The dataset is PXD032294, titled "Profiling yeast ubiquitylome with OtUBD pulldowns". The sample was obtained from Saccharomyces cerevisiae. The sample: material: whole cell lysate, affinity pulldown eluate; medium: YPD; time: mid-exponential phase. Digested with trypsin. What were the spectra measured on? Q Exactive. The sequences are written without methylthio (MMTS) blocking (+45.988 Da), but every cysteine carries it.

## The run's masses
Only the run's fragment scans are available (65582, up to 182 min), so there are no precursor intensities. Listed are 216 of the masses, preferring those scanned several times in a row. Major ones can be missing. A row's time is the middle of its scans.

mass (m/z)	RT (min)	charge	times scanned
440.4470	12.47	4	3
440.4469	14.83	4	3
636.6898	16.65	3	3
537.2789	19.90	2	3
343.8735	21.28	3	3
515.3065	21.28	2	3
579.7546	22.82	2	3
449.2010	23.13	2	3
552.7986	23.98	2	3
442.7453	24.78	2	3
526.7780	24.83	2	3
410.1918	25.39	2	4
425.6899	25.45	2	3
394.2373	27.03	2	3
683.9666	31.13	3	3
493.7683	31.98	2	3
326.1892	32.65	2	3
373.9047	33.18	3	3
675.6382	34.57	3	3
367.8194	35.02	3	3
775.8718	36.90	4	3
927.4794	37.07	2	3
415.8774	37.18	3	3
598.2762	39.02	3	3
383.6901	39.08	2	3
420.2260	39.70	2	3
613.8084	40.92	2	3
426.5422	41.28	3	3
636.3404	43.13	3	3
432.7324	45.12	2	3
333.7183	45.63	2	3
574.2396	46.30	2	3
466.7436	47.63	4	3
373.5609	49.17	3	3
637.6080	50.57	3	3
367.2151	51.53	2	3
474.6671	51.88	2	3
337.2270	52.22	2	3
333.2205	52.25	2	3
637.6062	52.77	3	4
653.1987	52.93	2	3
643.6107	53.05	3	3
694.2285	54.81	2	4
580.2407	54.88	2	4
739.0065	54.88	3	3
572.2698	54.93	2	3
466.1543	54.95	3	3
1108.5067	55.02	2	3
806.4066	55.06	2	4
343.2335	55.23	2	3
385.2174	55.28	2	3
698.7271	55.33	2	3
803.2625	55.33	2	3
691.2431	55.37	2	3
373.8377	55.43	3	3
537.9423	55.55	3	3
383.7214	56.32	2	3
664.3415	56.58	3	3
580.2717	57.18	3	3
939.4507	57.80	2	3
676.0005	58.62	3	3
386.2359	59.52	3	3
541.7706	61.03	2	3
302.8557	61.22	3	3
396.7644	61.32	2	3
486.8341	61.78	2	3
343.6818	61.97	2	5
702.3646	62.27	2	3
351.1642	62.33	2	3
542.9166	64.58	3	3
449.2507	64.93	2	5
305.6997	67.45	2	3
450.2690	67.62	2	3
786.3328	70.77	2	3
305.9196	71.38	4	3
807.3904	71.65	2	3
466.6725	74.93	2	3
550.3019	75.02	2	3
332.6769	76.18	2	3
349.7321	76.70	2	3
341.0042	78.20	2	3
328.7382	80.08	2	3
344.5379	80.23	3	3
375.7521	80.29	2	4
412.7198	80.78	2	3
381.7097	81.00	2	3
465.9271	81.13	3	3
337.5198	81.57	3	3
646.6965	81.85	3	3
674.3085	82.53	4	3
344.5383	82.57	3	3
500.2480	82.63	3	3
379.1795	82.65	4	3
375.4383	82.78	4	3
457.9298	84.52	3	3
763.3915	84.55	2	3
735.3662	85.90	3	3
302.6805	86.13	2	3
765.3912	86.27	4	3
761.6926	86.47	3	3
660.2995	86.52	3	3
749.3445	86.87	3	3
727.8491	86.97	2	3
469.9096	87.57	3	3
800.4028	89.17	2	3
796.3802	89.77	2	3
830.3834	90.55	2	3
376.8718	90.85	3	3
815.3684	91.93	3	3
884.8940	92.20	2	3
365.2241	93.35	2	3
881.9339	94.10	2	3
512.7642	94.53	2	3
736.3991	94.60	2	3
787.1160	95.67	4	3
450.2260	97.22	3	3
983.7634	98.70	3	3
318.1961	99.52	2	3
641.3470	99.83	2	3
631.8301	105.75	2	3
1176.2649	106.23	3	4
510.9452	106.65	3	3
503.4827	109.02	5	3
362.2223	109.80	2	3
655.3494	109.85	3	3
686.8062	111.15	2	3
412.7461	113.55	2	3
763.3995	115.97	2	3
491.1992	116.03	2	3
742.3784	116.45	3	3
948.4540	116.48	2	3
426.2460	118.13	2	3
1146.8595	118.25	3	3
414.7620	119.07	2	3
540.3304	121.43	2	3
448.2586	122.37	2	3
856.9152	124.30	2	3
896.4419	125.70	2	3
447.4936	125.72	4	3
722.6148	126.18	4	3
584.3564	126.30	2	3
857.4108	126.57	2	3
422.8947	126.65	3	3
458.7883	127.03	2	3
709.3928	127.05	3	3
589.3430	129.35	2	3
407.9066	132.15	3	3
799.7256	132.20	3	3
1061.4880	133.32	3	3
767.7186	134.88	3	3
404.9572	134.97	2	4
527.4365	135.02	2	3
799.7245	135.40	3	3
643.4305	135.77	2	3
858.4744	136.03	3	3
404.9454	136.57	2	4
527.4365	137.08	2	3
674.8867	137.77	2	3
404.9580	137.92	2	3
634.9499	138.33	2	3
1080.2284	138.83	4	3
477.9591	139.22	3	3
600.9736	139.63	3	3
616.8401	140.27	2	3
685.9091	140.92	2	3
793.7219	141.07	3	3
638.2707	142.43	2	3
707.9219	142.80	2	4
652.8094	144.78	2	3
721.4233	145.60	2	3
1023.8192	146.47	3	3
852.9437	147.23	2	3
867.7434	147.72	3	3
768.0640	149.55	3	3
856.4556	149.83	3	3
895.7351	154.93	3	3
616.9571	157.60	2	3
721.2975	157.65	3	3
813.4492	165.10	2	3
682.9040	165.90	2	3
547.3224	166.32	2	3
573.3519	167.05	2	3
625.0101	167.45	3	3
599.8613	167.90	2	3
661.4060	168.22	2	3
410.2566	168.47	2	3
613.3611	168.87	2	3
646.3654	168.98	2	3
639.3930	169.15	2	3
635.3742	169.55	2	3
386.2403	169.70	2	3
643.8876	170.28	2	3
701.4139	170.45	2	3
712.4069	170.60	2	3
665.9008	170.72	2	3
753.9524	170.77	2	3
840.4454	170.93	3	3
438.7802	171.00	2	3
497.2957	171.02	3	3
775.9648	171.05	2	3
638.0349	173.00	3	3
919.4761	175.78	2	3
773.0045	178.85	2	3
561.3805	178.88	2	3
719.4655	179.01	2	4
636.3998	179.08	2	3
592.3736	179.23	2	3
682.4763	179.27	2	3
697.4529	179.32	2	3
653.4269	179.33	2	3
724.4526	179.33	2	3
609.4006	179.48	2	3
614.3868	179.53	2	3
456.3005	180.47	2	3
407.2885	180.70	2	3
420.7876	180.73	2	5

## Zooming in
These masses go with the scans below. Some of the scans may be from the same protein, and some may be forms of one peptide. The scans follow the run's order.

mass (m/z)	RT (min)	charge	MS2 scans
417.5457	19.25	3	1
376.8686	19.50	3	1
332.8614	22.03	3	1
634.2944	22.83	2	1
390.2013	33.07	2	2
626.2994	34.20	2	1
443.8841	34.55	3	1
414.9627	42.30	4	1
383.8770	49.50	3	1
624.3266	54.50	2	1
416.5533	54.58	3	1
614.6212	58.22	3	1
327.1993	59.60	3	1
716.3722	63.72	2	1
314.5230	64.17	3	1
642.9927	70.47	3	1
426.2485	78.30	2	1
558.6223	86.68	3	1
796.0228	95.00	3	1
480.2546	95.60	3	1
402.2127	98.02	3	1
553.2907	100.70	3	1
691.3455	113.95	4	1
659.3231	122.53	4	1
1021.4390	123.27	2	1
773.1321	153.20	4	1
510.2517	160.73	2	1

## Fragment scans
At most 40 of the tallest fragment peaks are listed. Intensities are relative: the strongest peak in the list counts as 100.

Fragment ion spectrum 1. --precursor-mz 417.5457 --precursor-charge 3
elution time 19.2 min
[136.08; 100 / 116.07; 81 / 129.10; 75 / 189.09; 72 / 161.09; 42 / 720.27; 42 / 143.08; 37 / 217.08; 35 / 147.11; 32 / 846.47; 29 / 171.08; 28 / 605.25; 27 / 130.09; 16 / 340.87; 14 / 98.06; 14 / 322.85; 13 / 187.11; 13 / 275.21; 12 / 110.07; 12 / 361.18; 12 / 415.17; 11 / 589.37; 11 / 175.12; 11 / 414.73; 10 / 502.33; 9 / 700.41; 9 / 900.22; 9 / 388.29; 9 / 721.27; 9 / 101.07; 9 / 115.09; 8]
Possible sequences:
1. STSEEQSNLKK (99%)
Source protein: Intracellular protein transport protein USO1 (USO1, P25386)
Peak assignments:
101.07 Q immonium
129.10 y1-H2O
130.09 y1-NH3
147.11 y1
161.09 a2
171.08 b2-H2O
189.09 b2
275.21 y2
388.29 y3
414.73 y7-H2O++
502.33 y4
589.37 y5
846.47 y7

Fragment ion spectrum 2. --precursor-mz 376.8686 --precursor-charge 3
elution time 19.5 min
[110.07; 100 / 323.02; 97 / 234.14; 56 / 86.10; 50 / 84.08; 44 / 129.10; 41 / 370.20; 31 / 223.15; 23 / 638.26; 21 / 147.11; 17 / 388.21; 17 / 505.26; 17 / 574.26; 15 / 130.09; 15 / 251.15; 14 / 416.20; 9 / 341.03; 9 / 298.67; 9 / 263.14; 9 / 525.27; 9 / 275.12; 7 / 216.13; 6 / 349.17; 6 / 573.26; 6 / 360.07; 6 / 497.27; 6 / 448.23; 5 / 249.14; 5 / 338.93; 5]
Possible sequences:
1. HIHHVGVDSK (99%)
Source protein: Serine/threonine-protein kinase STE20 (STE20, Q03497)
Peak assignments:
84.08 K-NH3 immonium
86.10 L/I immonium
110.07 H immonium
129.10 y1-H2O
130.09 y1-NH3
147.11 y1
216.13 y2-H2O
223.15 a2
234.14 y2
251.15 b2
263.14 b4++
275.12 int(HH)
349.17 y3
370.20 b3-H2O
388.21 b3
448.23 y4
505.26 y5
525.27 b4

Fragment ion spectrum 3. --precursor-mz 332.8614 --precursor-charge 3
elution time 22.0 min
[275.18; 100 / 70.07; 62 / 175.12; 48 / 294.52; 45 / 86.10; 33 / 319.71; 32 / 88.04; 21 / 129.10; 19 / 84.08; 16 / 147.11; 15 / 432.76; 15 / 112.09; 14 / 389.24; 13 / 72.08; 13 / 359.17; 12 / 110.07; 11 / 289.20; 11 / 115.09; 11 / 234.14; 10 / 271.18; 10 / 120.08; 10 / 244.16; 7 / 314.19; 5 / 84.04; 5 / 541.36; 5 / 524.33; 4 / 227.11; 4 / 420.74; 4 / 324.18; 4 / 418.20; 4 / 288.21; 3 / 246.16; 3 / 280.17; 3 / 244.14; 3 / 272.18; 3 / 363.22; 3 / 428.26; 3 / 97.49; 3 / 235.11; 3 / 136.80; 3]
Possible sequences:
1. DSRPPIRR (40%)
Source protein: Coatomer subunit beta (SEC26, P41810), if the peptide is right
Peak assignments:
70.07 P immonium
86.10 L/I immonium
88.04 a1
112.09 R-NH3 immonium
175.12 y1
244.14 int(SR)
271.18 y4++
294.52 y7+++
314.19 y2-NH3
319.71 y5++
359.17 b3
389.24 y6-NH3++
432.76 y7-NH3++
524.33 y4-NH3
541.36 y4

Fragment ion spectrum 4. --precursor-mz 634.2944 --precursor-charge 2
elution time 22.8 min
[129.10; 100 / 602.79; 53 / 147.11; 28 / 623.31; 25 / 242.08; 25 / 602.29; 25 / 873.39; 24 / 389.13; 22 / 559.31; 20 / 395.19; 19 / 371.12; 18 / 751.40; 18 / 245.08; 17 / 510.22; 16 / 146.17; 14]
Possible sequences:
1. GSDEQKIDTM(+15.99)K (99%)
Source protein: Coatomer subunit beta (SEC26, P41810)
Peak assignments:
129.10 y1-H2O
147.11 y1
242.08 b3-H2O
245.08 int(DE)
371.12 b4-H2O
389.13 b4
395.19 y3
510.22 y4
559.31 y5-CH4SO
602.29 precursor-CH4SO++
623.31 y5
751.40 y6
873.39 b8

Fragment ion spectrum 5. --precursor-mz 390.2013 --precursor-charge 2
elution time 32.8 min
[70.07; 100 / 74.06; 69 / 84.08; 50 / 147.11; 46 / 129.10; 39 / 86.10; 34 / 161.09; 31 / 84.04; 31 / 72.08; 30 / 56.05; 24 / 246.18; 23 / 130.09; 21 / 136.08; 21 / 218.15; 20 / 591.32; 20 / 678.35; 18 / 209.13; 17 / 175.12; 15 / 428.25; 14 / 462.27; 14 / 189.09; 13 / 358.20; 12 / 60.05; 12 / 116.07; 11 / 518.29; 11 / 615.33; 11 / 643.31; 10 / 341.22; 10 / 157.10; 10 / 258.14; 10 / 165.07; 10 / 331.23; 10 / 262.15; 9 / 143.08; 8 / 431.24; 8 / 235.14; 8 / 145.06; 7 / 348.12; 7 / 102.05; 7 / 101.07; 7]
Possible sequences:
1. TSEMLAK (99%)
Source protein: Cell division control protein 53 (CDC53, Q12018)
Peak assignments:
60.05 S immonium
74.06 a1
84.04 E-H2O immonium
84.08 K-NH3 immonium
86.10 L/I immonium
102.05 E immonium
129.10 y1-H2O
130.09 y1-NH3
147.11 y1
161.09 a2
189.09 b2
218.15 y2
331.23 y3
348.12 int(SEM)
462.27 y4
591.32 y5
678.35 y6

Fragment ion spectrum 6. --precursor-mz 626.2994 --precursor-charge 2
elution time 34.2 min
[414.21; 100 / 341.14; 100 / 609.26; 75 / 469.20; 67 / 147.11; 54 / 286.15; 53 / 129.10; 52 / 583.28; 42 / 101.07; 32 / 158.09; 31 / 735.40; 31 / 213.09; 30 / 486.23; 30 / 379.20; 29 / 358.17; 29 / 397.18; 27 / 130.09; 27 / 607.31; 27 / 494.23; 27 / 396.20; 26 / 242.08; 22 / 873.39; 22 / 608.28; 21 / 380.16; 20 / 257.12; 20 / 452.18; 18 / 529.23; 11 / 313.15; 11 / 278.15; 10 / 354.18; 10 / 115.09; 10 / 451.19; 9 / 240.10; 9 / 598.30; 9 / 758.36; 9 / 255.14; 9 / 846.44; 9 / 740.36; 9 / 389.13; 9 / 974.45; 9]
Compared with scan 4, the neutral mass is about 15.99 Da lighter. Shared peaks include scan 4's b4, b8 and y1. Moved by the same mass: scan 4's y3 to 379.20, y4 to 494.23, y5 to 607.31, y6 to 735.40.
Possible sequences:
1. GSDEQKIDTMK (99%)
Source protein: Coatomer subunit beta (SEC26, P41810)
Peak assignments:
101.07 Q immonium
129.10 y1-H2O
130.09 y1-NH3
147.11 y1
242.08 b3-H2O
278.15 y2
379.20 y3
389.13 b4
494.23 y4
607.31 y5
735.40 y6
740.36 b7-H2O
758.36 b7
846.44 y7-NH3
873.39 b8

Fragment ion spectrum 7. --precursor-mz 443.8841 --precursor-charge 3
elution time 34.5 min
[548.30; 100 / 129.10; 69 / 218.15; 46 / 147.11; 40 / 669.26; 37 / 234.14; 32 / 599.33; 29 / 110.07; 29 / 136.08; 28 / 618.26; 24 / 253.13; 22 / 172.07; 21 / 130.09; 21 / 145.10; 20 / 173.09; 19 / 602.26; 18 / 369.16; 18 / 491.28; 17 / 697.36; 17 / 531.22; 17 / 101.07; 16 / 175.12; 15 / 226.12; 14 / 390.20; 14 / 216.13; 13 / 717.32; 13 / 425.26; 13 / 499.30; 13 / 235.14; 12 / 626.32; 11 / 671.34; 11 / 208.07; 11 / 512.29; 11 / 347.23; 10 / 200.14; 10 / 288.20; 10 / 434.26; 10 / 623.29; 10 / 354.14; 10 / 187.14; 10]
Possible sequences:
1. SEHSNNLGGSLSK (99%)
Source protein: rDNA transcriptional regulator POL5 (POL5, P39985)
Peak assignments:
110.07 H immonium
129.10 y1-H2O
130.09 y1-NH3
147.11 y1
216.13 y2-H2O
234.14 y2
347.23 y3
354.14 b3
434.26 y4
491.28 y5
548.30 y6
669.26 b6

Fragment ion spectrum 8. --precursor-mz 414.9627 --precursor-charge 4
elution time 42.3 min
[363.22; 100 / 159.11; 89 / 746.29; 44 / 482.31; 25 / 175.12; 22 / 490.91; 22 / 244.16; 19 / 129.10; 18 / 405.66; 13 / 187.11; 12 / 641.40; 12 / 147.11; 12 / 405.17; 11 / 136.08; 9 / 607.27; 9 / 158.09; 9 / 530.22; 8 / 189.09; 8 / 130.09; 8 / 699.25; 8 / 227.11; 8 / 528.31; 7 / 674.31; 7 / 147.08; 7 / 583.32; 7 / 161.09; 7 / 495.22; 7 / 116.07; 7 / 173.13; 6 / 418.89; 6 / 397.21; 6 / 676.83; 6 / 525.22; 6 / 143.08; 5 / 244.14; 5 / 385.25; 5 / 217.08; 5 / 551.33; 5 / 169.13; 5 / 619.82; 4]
Possible sequences:
1. SVTDEERDSRPPIR (90%)
Source protein: Coatomer subunit beta (SEC26, P41810)
Peak assignments:
158.09 y1-NH3
159.11 a2
175.12 y1
187.11 b2
189.09 int(TD-CO)
217.08 int(TD)
244.14 int(SR)
363.22 y6++
385.25 y3
418.89 y10+++
482.31 y4
490.91 y12+++
530.22 int(DEER)
676.83 y11-NH3++

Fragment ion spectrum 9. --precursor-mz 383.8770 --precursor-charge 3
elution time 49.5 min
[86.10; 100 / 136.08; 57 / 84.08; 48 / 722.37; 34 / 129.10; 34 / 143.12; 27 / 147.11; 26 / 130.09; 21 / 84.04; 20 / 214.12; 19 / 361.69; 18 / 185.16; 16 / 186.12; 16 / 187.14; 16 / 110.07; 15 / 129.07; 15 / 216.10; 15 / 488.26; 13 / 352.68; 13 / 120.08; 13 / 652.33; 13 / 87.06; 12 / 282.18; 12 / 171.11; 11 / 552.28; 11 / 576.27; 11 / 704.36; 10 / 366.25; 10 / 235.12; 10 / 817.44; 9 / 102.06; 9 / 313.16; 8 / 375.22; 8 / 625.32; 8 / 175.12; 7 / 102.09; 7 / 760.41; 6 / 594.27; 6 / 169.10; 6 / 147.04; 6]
Possible sequences:
1. TNVIPHGFHK (99%)
Source protein: Coatomer subunit beta (SEC26, P41810)
Peak assignments:
84.08 K-NH3 immonium
86.10 L/I immonium
87.06 N immonium
110.07 H immonium
120.08 F immonium
129.10 y1-H2O
130.09 y1-NH3
147.11 y1
216.10 b2
313.16 y5++
361.69 y6++
488.26 y4
576.27 int(PHGFH)
625.32 y5
722.37 y6

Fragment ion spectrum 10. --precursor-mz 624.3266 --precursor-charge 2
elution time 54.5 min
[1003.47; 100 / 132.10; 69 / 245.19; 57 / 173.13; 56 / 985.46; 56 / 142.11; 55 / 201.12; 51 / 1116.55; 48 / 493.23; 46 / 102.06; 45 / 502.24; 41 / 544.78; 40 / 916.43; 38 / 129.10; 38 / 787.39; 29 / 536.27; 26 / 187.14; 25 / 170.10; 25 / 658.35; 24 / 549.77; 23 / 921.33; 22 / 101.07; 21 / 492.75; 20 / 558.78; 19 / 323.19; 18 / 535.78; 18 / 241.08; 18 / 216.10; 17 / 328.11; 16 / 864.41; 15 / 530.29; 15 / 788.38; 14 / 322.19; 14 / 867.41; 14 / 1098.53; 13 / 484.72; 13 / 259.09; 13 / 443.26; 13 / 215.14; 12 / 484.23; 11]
Possible sequences:
1. KKDASQEESLI (99%)
Source protein: V-type proton ATPase subunit B (VMA2, P16140)
Peak assignments:
101.07 Q immonium
102.06 E immonium
132.10 y1
173.13 int(SL-CO)
201.12 int(SL)
216.10 int(SQ)
241.08 int(EE-H2O)
245.19 y2
259.09 int(EE)
443.26 b4
493.23 b9-H2O++
502.24 b9++
530.29 b5
549.77 b10-H2O++
558.78 b10++
658.35 b6
787.39 b7
916.43 b8
985.46 b9-H2O
1003.47 b9
1098.53 b10-H2O
1116.55 b10

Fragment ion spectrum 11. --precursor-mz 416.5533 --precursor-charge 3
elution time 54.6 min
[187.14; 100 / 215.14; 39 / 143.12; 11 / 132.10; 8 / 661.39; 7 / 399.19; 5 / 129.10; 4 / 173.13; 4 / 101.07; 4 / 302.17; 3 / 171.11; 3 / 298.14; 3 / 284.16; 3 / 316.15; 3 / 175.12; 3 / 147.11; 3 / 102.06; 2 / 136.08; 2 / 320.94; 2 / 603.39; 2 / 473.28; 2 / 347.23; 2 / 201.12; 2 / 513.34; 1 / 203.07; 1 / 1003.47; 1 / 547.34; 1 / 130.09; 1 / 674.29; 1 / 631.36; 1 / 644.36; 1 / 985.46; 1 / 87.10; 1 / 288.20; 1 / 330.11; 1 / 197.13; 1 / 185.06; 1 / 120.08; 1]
Possible sequences: none found

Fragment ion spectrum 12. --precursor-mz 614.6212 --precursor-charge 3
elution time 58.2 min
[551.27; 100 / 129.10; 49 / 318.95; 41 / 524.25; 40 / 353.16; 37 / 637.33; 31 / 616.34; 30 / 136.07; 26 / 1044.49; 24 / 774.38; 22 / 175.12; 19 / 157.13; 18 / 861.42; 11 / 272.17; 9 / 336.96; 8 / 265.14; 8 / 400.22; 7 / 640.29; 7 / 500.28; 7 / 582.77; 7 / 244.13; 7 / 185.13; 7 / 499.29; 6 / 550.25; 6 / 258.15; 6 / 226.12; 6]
Possible sequences:
1. VGDKVN(+0.98)GM(+15.99)YSHIYGER (90%)
Source protein: Protein YIM1 (YIM1, P28625)
Peak assignments:
129.10 a2
136.07 Y immonium
175.12 y1
244.13 a3
400.22 b4
499.29 b5
524.25 y4
637.33 y5
774.38 y6
861.42 y7

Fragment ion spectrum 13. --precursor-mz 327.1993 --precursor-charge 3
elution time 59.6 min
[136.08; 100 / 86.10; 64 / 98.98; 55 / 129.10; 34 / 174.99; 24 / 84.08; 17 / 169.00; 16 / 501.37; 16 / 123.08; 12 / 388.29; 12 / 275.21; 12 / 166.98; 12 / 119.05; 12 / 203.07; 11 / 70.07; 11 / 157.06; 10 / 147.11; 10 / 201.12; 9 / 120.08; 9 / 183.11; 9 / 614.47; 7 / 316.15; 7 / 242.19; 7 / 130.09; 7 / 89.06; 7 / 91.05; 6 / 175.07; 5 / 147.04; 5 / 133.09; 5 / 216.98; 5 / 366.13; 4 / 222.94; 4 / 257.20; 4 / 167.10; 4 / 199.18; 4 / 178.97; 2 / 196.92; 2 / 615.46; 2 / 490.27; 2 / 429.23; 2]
Possible sequences:
1. YSDILLKK (99%)
Source protein: Cell division control protein 53 (CDC53, Q12018)
Peak assignments:
84.08 K-NH3 immonium
86.10 L/I immonium
129.10 y1-H2O
130.09 y1-NH3
136.08 Y immonium
147.11 y1
175.07 int(SD-CO)
203.07 int(SD)
242.19 int(LK)
257.20 y2-H2O
275.21 y2
316.15 int(SDI)
366.13 b3
388.29 y3
429.23 int(SDIL)
501.37 y4

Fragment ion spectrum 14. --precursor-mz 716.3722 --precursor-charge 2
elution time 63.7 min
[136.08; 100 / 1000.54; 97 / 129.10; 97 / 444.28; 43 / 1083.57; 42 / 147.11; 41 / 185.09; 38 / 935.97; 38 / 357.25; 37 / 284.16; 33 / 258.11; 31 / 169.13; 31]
Possible sequences:
1. SPVM(+15.99)NSAANVSPLK as its M+1 isotope (90%)
Source protein: Serine/threonine-protein kinase STE20 (STE20, Q03497)
Peak assignments:
129.10 y1-H2O
147.11 y1
185.09 b2
284.16 b3
357.25 y3
444.28 y4
1000.54 y10
1083.57 y11-CH4SO

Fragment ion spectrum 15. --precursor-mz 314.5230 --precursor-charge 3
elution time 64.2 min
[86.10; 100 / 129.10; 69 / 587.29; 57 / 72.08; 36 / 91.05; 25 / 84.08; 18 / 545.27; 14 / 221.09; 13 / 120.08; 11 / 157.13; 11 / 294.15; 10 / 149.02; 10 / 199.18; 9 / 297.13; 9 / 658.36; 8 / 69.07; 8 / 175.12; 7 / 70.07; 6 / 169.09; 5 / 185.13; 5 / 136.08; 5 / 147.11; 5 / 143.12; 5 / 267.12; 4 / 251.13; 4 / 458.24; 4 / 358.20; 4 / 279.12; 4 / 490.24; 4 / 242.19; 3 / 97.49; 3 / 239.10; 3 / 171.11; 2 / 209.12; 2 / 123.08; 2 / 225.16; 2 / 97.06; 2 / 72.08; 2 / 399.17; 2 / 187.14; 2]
Possible sequences:
1. ILKPWER (95%)
Source protein: IME2-dependent-signaling protein (IDS2, P46958)
Peak assignments:
70.07 P immonium
84.08 K-NH3 immonium
86.10 L/I immonium
175.12 y1
199.18 a2
242.19 int(LK)
294.15 y4++
358.20 y5++
490.24 y3
587.29 y4

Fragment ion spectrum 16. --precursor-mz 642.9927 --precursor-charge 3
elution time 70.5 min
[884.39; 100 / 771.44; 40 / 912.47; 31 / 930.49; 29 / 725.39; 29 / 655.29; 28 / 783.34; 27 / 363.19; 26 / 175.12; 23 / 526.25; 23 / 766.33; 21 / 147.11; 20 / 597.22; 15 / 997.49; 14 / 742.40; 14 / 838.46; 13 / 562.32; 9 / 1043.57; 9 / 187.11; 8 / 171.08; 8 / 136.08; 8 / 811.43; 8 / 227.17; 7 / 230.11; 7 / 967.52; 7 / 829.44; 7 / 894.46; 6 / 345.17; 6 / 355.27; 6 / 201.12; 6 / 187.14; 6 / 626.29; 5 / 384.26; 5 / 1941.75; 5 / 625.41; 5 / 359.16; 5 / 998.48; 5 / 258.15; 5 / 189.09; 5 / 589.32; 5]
Possible sequences:
1. KLLNEGSSTITQEYSEK (99%)
Source protein: Intracellular protein transport protein USO1 (USO1, P25386)
Peak assignments:
136.08 Y immonium
147.11 y1
171.08 int(ST-H2O)
189.09 int(ST)
227.17 int(LL)
230.11 int(TQ)
258.15 y2-H2O
345.17 y3-H2O
355.27 b3
359.16 int(TQE)
363.19 y3
526.25 y4
655.29 y5
725.39 b7-NH3
742.40 b7
766.33 y6-NH3
783.34 y6
811.43 b8-H2O
829.44 b8
884.39 y7
912.47 b9-H2O
930.49 b9
997.49 y8
1043.57 b10

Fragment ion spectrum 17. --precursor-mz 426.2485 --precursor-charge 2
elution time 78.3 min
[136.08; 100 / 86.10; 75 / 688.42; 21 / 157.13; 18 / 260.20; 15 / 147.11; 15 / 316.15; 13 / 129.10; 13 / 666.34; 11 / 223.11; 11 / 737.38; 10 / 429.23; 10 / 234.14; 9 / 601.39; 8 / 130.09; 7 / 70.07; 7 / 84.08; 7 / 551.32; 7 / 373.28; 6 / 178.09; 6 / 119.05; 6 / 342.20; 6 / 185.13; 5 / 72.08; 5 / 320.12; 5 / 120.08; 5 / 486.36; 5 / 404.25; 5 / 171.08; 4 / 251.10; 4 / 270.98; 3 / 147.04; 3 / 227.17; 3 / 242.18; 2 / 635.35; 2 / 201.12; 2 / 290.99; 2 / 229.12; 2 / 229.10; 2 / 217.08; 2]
Relative to scan 13, this peptide measures about 128.09 Da lighter. Recurring here: that scan's y1. Moved by the same mass: scan 13's y3 to 260.20 (y2 here), y4 to 373.28 (y3 here).
Possible sequences:
1. YSDILLK (99%)
Source protein: Cell division control protein 53 (CDC53, Q12018)
Peak assignments:
84.08 K-NH3 immonium
86.10 L/I immonium
129.10 y1-H2O
130.09 y1-NH3
136.08 Y immonium
147.11 y1
201.12 int(DI-CO)
223.11 a2
227.17 int(IL)
229.12 int(DI)
242.18 y2-H2O
251.10 b2
260.20 y2
316.15 int(SDI)
342.20 int(DIL)
373.28 y3
429.23 int(SDIL)
486.36 y4
601.39 y5
688.42 y6

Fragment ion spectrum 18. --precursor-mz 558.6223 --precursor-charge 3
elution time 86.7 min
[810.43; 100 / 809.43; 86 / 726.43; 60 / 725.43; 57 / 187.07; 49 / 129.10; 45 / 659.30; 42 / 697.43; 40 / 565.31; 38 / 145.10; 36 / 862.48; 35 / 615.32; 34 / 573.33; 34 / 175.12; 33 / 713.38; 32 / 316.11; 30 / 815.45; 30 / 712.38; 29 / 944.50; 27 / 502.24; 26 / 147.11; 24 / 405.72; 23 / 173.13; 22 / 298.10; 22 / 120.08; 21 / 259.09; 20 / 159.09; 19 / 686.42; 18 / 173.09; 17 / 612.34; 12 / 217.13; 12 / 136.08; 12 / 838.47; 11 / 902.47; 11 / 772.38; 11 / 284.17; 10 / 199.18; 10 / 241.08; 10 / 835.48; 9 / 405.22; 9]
Possible sequences:
1. KTGENEISSLLAM(+15.99)HK (99%)
Source protein: Cell division control protein 53 (CDC53, Q12018)
Peak assignments:
129.10 y1-H2O
147.11 y1
284.17 y2
502.24 y4
615.32 y5
659.30 b6
772.38 b7
815.45 y7
838.47 y8-CH4SO
902.47 y8
Likely also present: VARPTSLHPFNIYR [z=3] - y1 175.12, y4 565.31, b6 612.34, y5 712.38, b7 725.43, y6 809.43

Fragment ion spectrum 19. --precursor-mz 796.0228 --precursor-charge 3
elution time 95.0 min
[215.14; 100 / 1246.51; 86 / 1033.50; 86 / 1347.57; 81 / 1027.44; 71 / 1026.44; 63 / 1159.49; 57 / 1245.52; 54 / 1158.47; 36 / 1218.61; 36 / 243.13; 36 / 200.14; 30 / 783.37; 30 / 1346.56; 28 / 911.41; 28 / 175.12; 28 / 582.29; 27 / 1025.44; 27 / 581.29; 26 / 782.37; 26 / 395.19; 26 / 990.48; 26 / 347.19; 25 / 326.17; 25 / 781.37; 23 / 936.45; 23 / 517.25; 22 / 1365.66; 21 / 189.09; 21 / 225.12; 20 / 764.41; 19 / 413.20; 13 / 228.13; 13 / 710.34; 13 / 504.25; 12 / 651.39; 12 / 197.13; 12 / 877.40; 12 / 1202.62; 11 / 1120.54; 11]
Possible sequences:
1. SSFSGASSNEPTNSPGDFLNQSR (90%)
Source protein: IME2-dependent-signaling protein (IDS2, P46958)
Peak assignments:
175.12 y1
504.25 y4
517.25 y9++
764.41 y6
781.37 y14++
936.45 y8
1033.50 y9
1120.54 y10

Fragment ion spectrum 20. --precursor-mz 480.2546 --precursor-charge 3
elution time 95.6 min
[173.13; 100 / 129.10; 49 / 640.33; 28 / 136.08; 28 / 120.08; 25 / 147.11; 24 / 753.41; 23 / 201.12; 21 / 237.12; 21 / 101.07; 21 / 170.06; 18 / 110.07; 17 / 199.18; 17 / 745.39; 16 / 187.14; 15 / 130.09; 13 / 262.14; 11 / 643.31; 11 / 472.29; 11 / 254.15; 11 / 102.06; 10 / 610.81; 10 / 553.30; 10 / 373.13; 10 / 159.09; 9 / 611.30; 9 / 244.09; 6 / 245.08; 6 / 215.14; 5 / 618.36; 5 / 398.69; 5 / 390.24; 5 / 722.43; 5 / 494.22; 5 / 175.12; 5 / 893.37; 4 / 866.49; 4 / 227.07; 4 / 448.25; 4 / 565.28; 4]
Possible sequences:
1. SLQDEILSYKDK (99%)
Source protein: Intracellular protein transport protein USO1 (USO1, P25386)
Peak assignments:
101.07 Q immonium
102.06 E immonium
129.10 y1-H2O
130.09 y1-NH3
136.08 Y immonium
147.11 y1
173.13 a2
201.12 b2
227.07 int(DE-H2O)
244.09 int(QD)
245.08 int(DE)
262.14 y2
373.13 int(QDE)
390.24 y3
494.22 int(SYKD)
553.30 y4
610.81 y10-H2O++
611.30 y10-NH3++
640.33 y5
753.41 y6
866.49 y7

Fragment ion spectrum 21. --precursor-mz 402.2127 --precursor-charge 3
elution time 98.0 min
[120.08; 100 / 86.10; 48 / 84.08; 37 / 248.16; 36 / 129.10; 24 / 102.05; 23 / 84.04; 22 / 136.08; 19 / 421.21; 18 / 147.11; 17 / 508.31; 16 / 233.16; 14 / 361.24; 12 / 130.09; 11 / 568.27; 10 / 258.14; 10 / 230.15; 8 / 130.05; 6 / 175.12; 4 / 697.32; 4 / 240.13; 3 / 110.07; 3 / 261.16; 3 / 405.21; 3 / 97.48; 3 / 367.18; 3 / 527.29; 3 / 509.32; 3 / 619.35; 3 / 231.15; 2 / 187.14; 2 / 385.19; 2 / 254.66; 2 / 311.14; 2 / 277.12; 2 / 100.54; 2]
Possible sequences:
1. KEYFEFITK (99%)
Source protein: Intracellular protein transport protein USO1 (USO1, P25386)
Peak assignments:
84.04 E-H2O immonium
84.08 K-NH3 immonium
86.10 L/I immonium
102.05 E immonium
120.08 F immonium
129.10 y1-H2O
130.09 y1-NH3
136.08 Y immonium
147.11 y1
230.15 a2
233.16 int(FI-CO)
240.13 b2-H2O
248.16 y2
254.66 y4++
258.14 b2
261.16 int(FI)
277.12 int(FE)
311.14 int(YF)
361.24 y3
421.21 b3
508.31 y4
568.27 b4
619.35 y5-H2O
697.32 b5

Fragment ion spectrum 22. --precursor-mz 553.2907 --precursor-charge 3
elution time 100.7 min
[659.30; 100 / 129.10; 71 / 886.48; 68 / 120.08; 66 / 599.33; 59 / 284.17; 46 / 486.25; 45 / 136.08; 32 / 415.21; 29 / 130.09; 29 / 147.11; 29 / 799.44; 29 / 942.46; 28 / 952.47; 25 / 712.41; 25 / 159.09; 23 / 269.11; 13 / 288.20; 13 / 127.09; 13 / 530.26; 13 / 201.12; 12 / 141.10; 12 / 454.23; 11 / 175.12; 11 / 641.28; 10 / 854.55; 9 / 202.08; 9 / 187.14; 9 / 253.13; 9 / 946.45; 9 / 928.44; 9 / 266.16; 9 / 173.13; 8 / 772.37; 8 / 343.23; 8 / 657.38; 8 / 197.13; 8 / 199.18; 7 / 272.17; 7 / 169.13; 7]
Compared with scan 18, this peptide measures about 15.99 Da lighter. Recurring here: scan 18's b6, b7, y1 and y2. Moved by the same mass: that scan's y4 to 486.25, y5 to 599.33, y7 to 799.44, y8 to 886.48.
Possible sequences:
1. KTGENEISSLLAMHK (99%)
Source protein: Cell division control protein 53 (CDC53, Q12018)
Peak assignments:
129.10 y1-H2O
130.09 y1-NH3
147.11 y1
173.13 int(IS-CO)
201.12 int(IS)
266.16 y2-H2O
269.11 int(MH)
284.17 y2
415.21 y3
486.25 y4
530.26 b5
599.33 y5
641.28 b6-H2O
659.30 b6
712.41 y6
772.37 b7
799.44 y7
886.48 y8
928.44 b9-H2O
946.45 b9

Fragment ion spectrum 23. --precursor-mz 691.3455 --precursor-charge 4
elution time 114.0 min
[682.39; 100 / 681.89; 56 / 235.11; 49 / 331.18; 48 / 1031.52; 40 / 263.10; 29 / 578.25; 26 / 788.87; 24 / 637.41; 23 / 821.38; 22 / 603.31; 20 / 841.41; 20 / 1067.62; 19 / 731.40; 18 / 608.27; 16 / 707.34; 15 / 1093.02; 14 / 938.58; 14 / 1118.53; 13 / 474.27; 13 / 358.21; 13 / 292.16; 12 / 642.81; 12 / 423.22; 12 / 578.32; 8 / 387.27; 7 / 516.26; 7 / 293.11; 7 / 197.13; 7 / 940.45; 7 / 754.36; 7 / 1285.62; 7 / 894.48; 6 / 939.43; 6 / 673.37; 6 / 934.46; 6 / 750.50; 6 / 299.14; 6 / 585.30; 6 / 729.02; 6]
Possible sequences:
1. KGTYKPPIDSVYEFDQYKEAIDR (90%)
Source protein: Protein YIM1 (YIM1, P28625)
Peak assignments:
423.22 int(PPID)
474.27 y4
578.32 b5
585.30 y5-H2O
603.31 y5
642.81 y10++
707.34 y11++
729.02 y18+++
731.40 y6
788.87 y12++
894.48 y7
939.43 y15++
1093.02 y18++
1285.62 b22-H2O++

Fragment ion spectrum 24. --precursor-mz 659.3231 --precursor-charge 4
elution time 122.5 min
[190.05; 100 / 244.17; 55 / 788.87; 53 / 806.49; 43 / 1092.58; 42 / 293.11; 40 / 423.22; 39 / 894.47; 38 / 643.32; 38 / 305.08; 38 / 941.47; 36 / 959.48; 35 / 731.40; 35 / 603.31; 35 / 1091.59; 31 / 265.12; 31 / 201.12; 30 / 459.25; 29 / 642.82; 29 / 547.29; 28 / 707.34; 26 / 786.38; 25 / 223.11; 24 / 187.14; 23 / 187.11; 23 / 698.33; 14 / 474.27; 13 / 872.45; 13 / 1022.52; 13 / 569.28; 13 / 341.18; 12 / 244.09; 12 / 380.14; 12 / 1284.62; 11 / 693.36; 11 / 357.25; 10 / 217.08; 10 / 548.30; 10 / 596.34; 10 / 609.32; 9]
Relative to scan 23, the neutral mass is about 128.09 Da lighter. Shared peaks include that scan's y4, y5, y6, y7, y10++, y11++ and y12++.
Possible sequences:
1. GTYKPPIDSVYEFDQYKEAIDR (99%)
Source protein: Protein YIM1 (YIM1, P28625)
Peak assignments:
423.22 int(PPID)
474.27 y4
547.29 b5
569.28 y9++
603.31 y5
609.32 int(PPIDSV)
642.82 y10++
643.32 y10++ M+1
698.33 y11-H2O++
707.34 y11++
731.40 y6
788.87 y12++
872.45 b8
894.47 y7
941.47 b9-H2O
959.48 b9
1022.52 y8
1284.62 y10

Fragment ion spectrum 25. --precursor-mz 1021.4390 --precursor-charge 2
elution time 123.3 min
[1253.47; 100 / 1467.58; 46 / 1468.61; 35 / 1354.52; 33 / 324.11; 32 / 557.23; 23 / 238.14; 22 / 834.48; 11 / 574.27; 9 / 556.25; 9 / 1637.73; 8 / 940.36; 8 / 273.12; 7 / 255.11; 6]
Possible sequences:
1. GTNMGILTPSESLGEDDCR as its M+1 isotope (90%)
Source protein: Coatomer subunit beta (SEC26, P41810)
Peak assignments:
255.11 b3-H2O
273.12 b3
324.11 y2
556.25 b6-H2O
557.23 b6-NH3
574.27 b6
940.36 y8
1253.47 y11
1354.52 y12
1637.73 y15

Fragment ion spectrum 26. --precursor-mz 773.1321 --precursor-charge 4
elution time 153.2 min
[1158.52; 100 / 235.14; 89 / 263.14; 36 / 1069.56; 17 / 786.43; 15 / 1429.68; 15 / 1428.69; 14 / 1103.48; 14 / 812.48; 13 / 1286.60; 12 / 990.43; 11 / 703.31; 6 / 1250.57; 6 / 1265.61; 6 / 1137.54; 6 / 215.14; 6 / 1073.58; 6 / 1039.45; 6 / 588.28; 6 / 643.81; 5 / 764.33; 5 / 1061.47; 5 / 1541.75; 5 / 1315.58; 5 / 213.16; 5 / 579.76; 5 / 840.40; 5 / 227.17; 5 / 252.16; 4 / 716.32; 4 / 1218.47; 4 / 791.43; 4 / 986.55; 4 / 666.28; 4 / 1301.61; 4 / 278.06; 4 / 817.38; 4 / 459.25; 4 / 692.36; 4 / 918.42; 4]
Possible sequences:
1. YVILNDVHVDIMDYIKPATADDEHFR (90%)
Source protein: Coatomer subunit beta (SEC26, P41810)
Peak assignments:
213.16 int(VI)
227.17 int(IL)
235.14 a2
263.14 b2
459.25 y3
579.76 y10++
588.28 y4
643.81 y11++
703.31 y5
990.43 y8
1061.47 y9
1158.52 y10
1286.60 y11

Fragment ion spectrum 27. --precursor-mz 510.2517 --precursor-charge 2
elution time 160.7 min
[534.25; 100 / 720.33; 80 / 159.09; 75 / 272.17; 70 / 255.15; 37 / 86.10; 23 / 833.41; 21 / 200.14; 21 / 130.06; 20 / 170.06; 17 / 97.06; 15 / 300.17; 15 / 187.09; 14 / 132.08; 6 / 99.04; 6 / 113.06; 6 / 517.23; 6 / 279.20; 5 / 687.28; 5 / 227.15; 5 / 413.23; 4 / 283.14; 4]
Possible sequences:
1. WLWPLCR (99%)
Source protein: Cell division control protein 53 (CDC53, Q12018)
Peak assignments:
86.10 L/I immonium
159.09 W immonium
272.17 a2
300.17 b2
517.23 y4-NH3
534.25 y4
720.33 y5
833.41 y6

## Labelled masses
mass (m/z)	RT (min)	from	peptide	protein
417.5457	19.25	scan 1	STSEEQSNLKK	USO1
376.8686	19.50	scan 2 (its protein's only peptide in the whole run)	HIHHVGVDSK	STE20 (rests on one peptide)
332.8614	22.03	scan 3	DSRPPIRR (only a guess)	SEC26, if the peptide is right
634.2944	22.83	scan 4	GSDEQKIDTM(+15.99)K	SEC26
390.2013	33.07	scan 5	TSEMLAK	CDC53
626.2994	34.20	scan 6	GSDEQKIDTMK	SEC26
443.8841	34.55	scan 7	SEHSNNLGGSLSK	POL5
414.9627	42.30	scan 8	SVTDEERDSRPPIR	SEC26
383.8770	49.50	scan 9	TNVIPHGFHK	SEC26
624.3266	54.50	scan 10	KKDASQEESLI	VMA2
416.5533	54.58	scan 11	no label	-
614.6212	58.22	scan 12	VGDKVN(+0.98)GM(+15.99)YSHIYGER	YIM1
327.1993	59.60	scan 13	YSDILLKK	CDC53
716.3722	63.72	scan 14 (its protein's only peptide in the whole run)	SPVM(+15.99)NSAANVSPLK as its M+1 isotope	STE20 (rests on one peptide)
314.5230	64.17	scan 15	ILKPWER	IDS2
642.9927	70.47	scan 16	KLLNEGSSTITQEYSEK	USO1
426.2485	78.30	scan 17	YSDILLK	CDC53
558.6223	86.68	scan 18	KTGENEISSLLAM(+15.99)HK	CDC53
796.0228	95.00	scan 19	SSFSGASSNEPTNSPGDFLNQSR	IDS2
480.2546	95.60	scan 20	SLQDEILSYKDK	USO1
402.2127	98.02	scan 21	KEYFEFITK	USO1
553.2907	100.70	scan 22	KTGENEISSLLAMHK	CDC53
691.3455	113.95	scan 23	KGTYKPPIDSVYEFDQYKEAIDR	YIM1
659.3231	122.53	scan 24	GTYKPPIDSVYEFDQYKEAIDR	YIM1
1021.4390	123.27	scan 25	GTNMGILTPSESLGEDDCR as its M+1 isotope	SEC26
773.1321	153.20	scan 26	YVILNDVHVDIMDYIKPATADDEHFR	SEC26
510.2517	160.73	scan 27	WLWPLCR	CDC53

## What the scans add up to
- Scans 1, 16, 20 and 21: 4 peptides of Intracellular protein transport protein USO1 (USO1, P25386). These scans cover residues 643-651, 1212-1222, 1370-1386 and 1435-1446 of its 1790 residues.
- Scans 2 and 14: 2 peptides of Serine/threonine-protein kinase STE20 (STE20, Q03497). These scans cover residues 345-354 and 492-505 of its 939 residues.
- Scans 4, 6, 8, 9, 25 and 26: 5 peptides of Coatomer subunit beta (SEC26, P41810). These scans cover residues 35-45, 540-553, 792-801, 832-857 and 888-906 of its 973 residues. Scan 3 may belong here too.
- Scans 5, 13, 17, 18, 22 and 27: 5 peptides of Cell division control protein 53 (CDC53, Q12018). These scans cover residues 338-352, 435-449 and 601-607 of its 815 residues.
- Scans 12, 23 and 24: 3 peptides of Protein YIM1 (YIM1, P28625). These scans cover residues 91-106 and 328-350 of its 365 residues.
- Scans 15 and 19: 2 peptides of IME2-dependent-signaling protein (IDS2, P46958). These scans cover residues 163-185 and 434-440 of its 469 residues.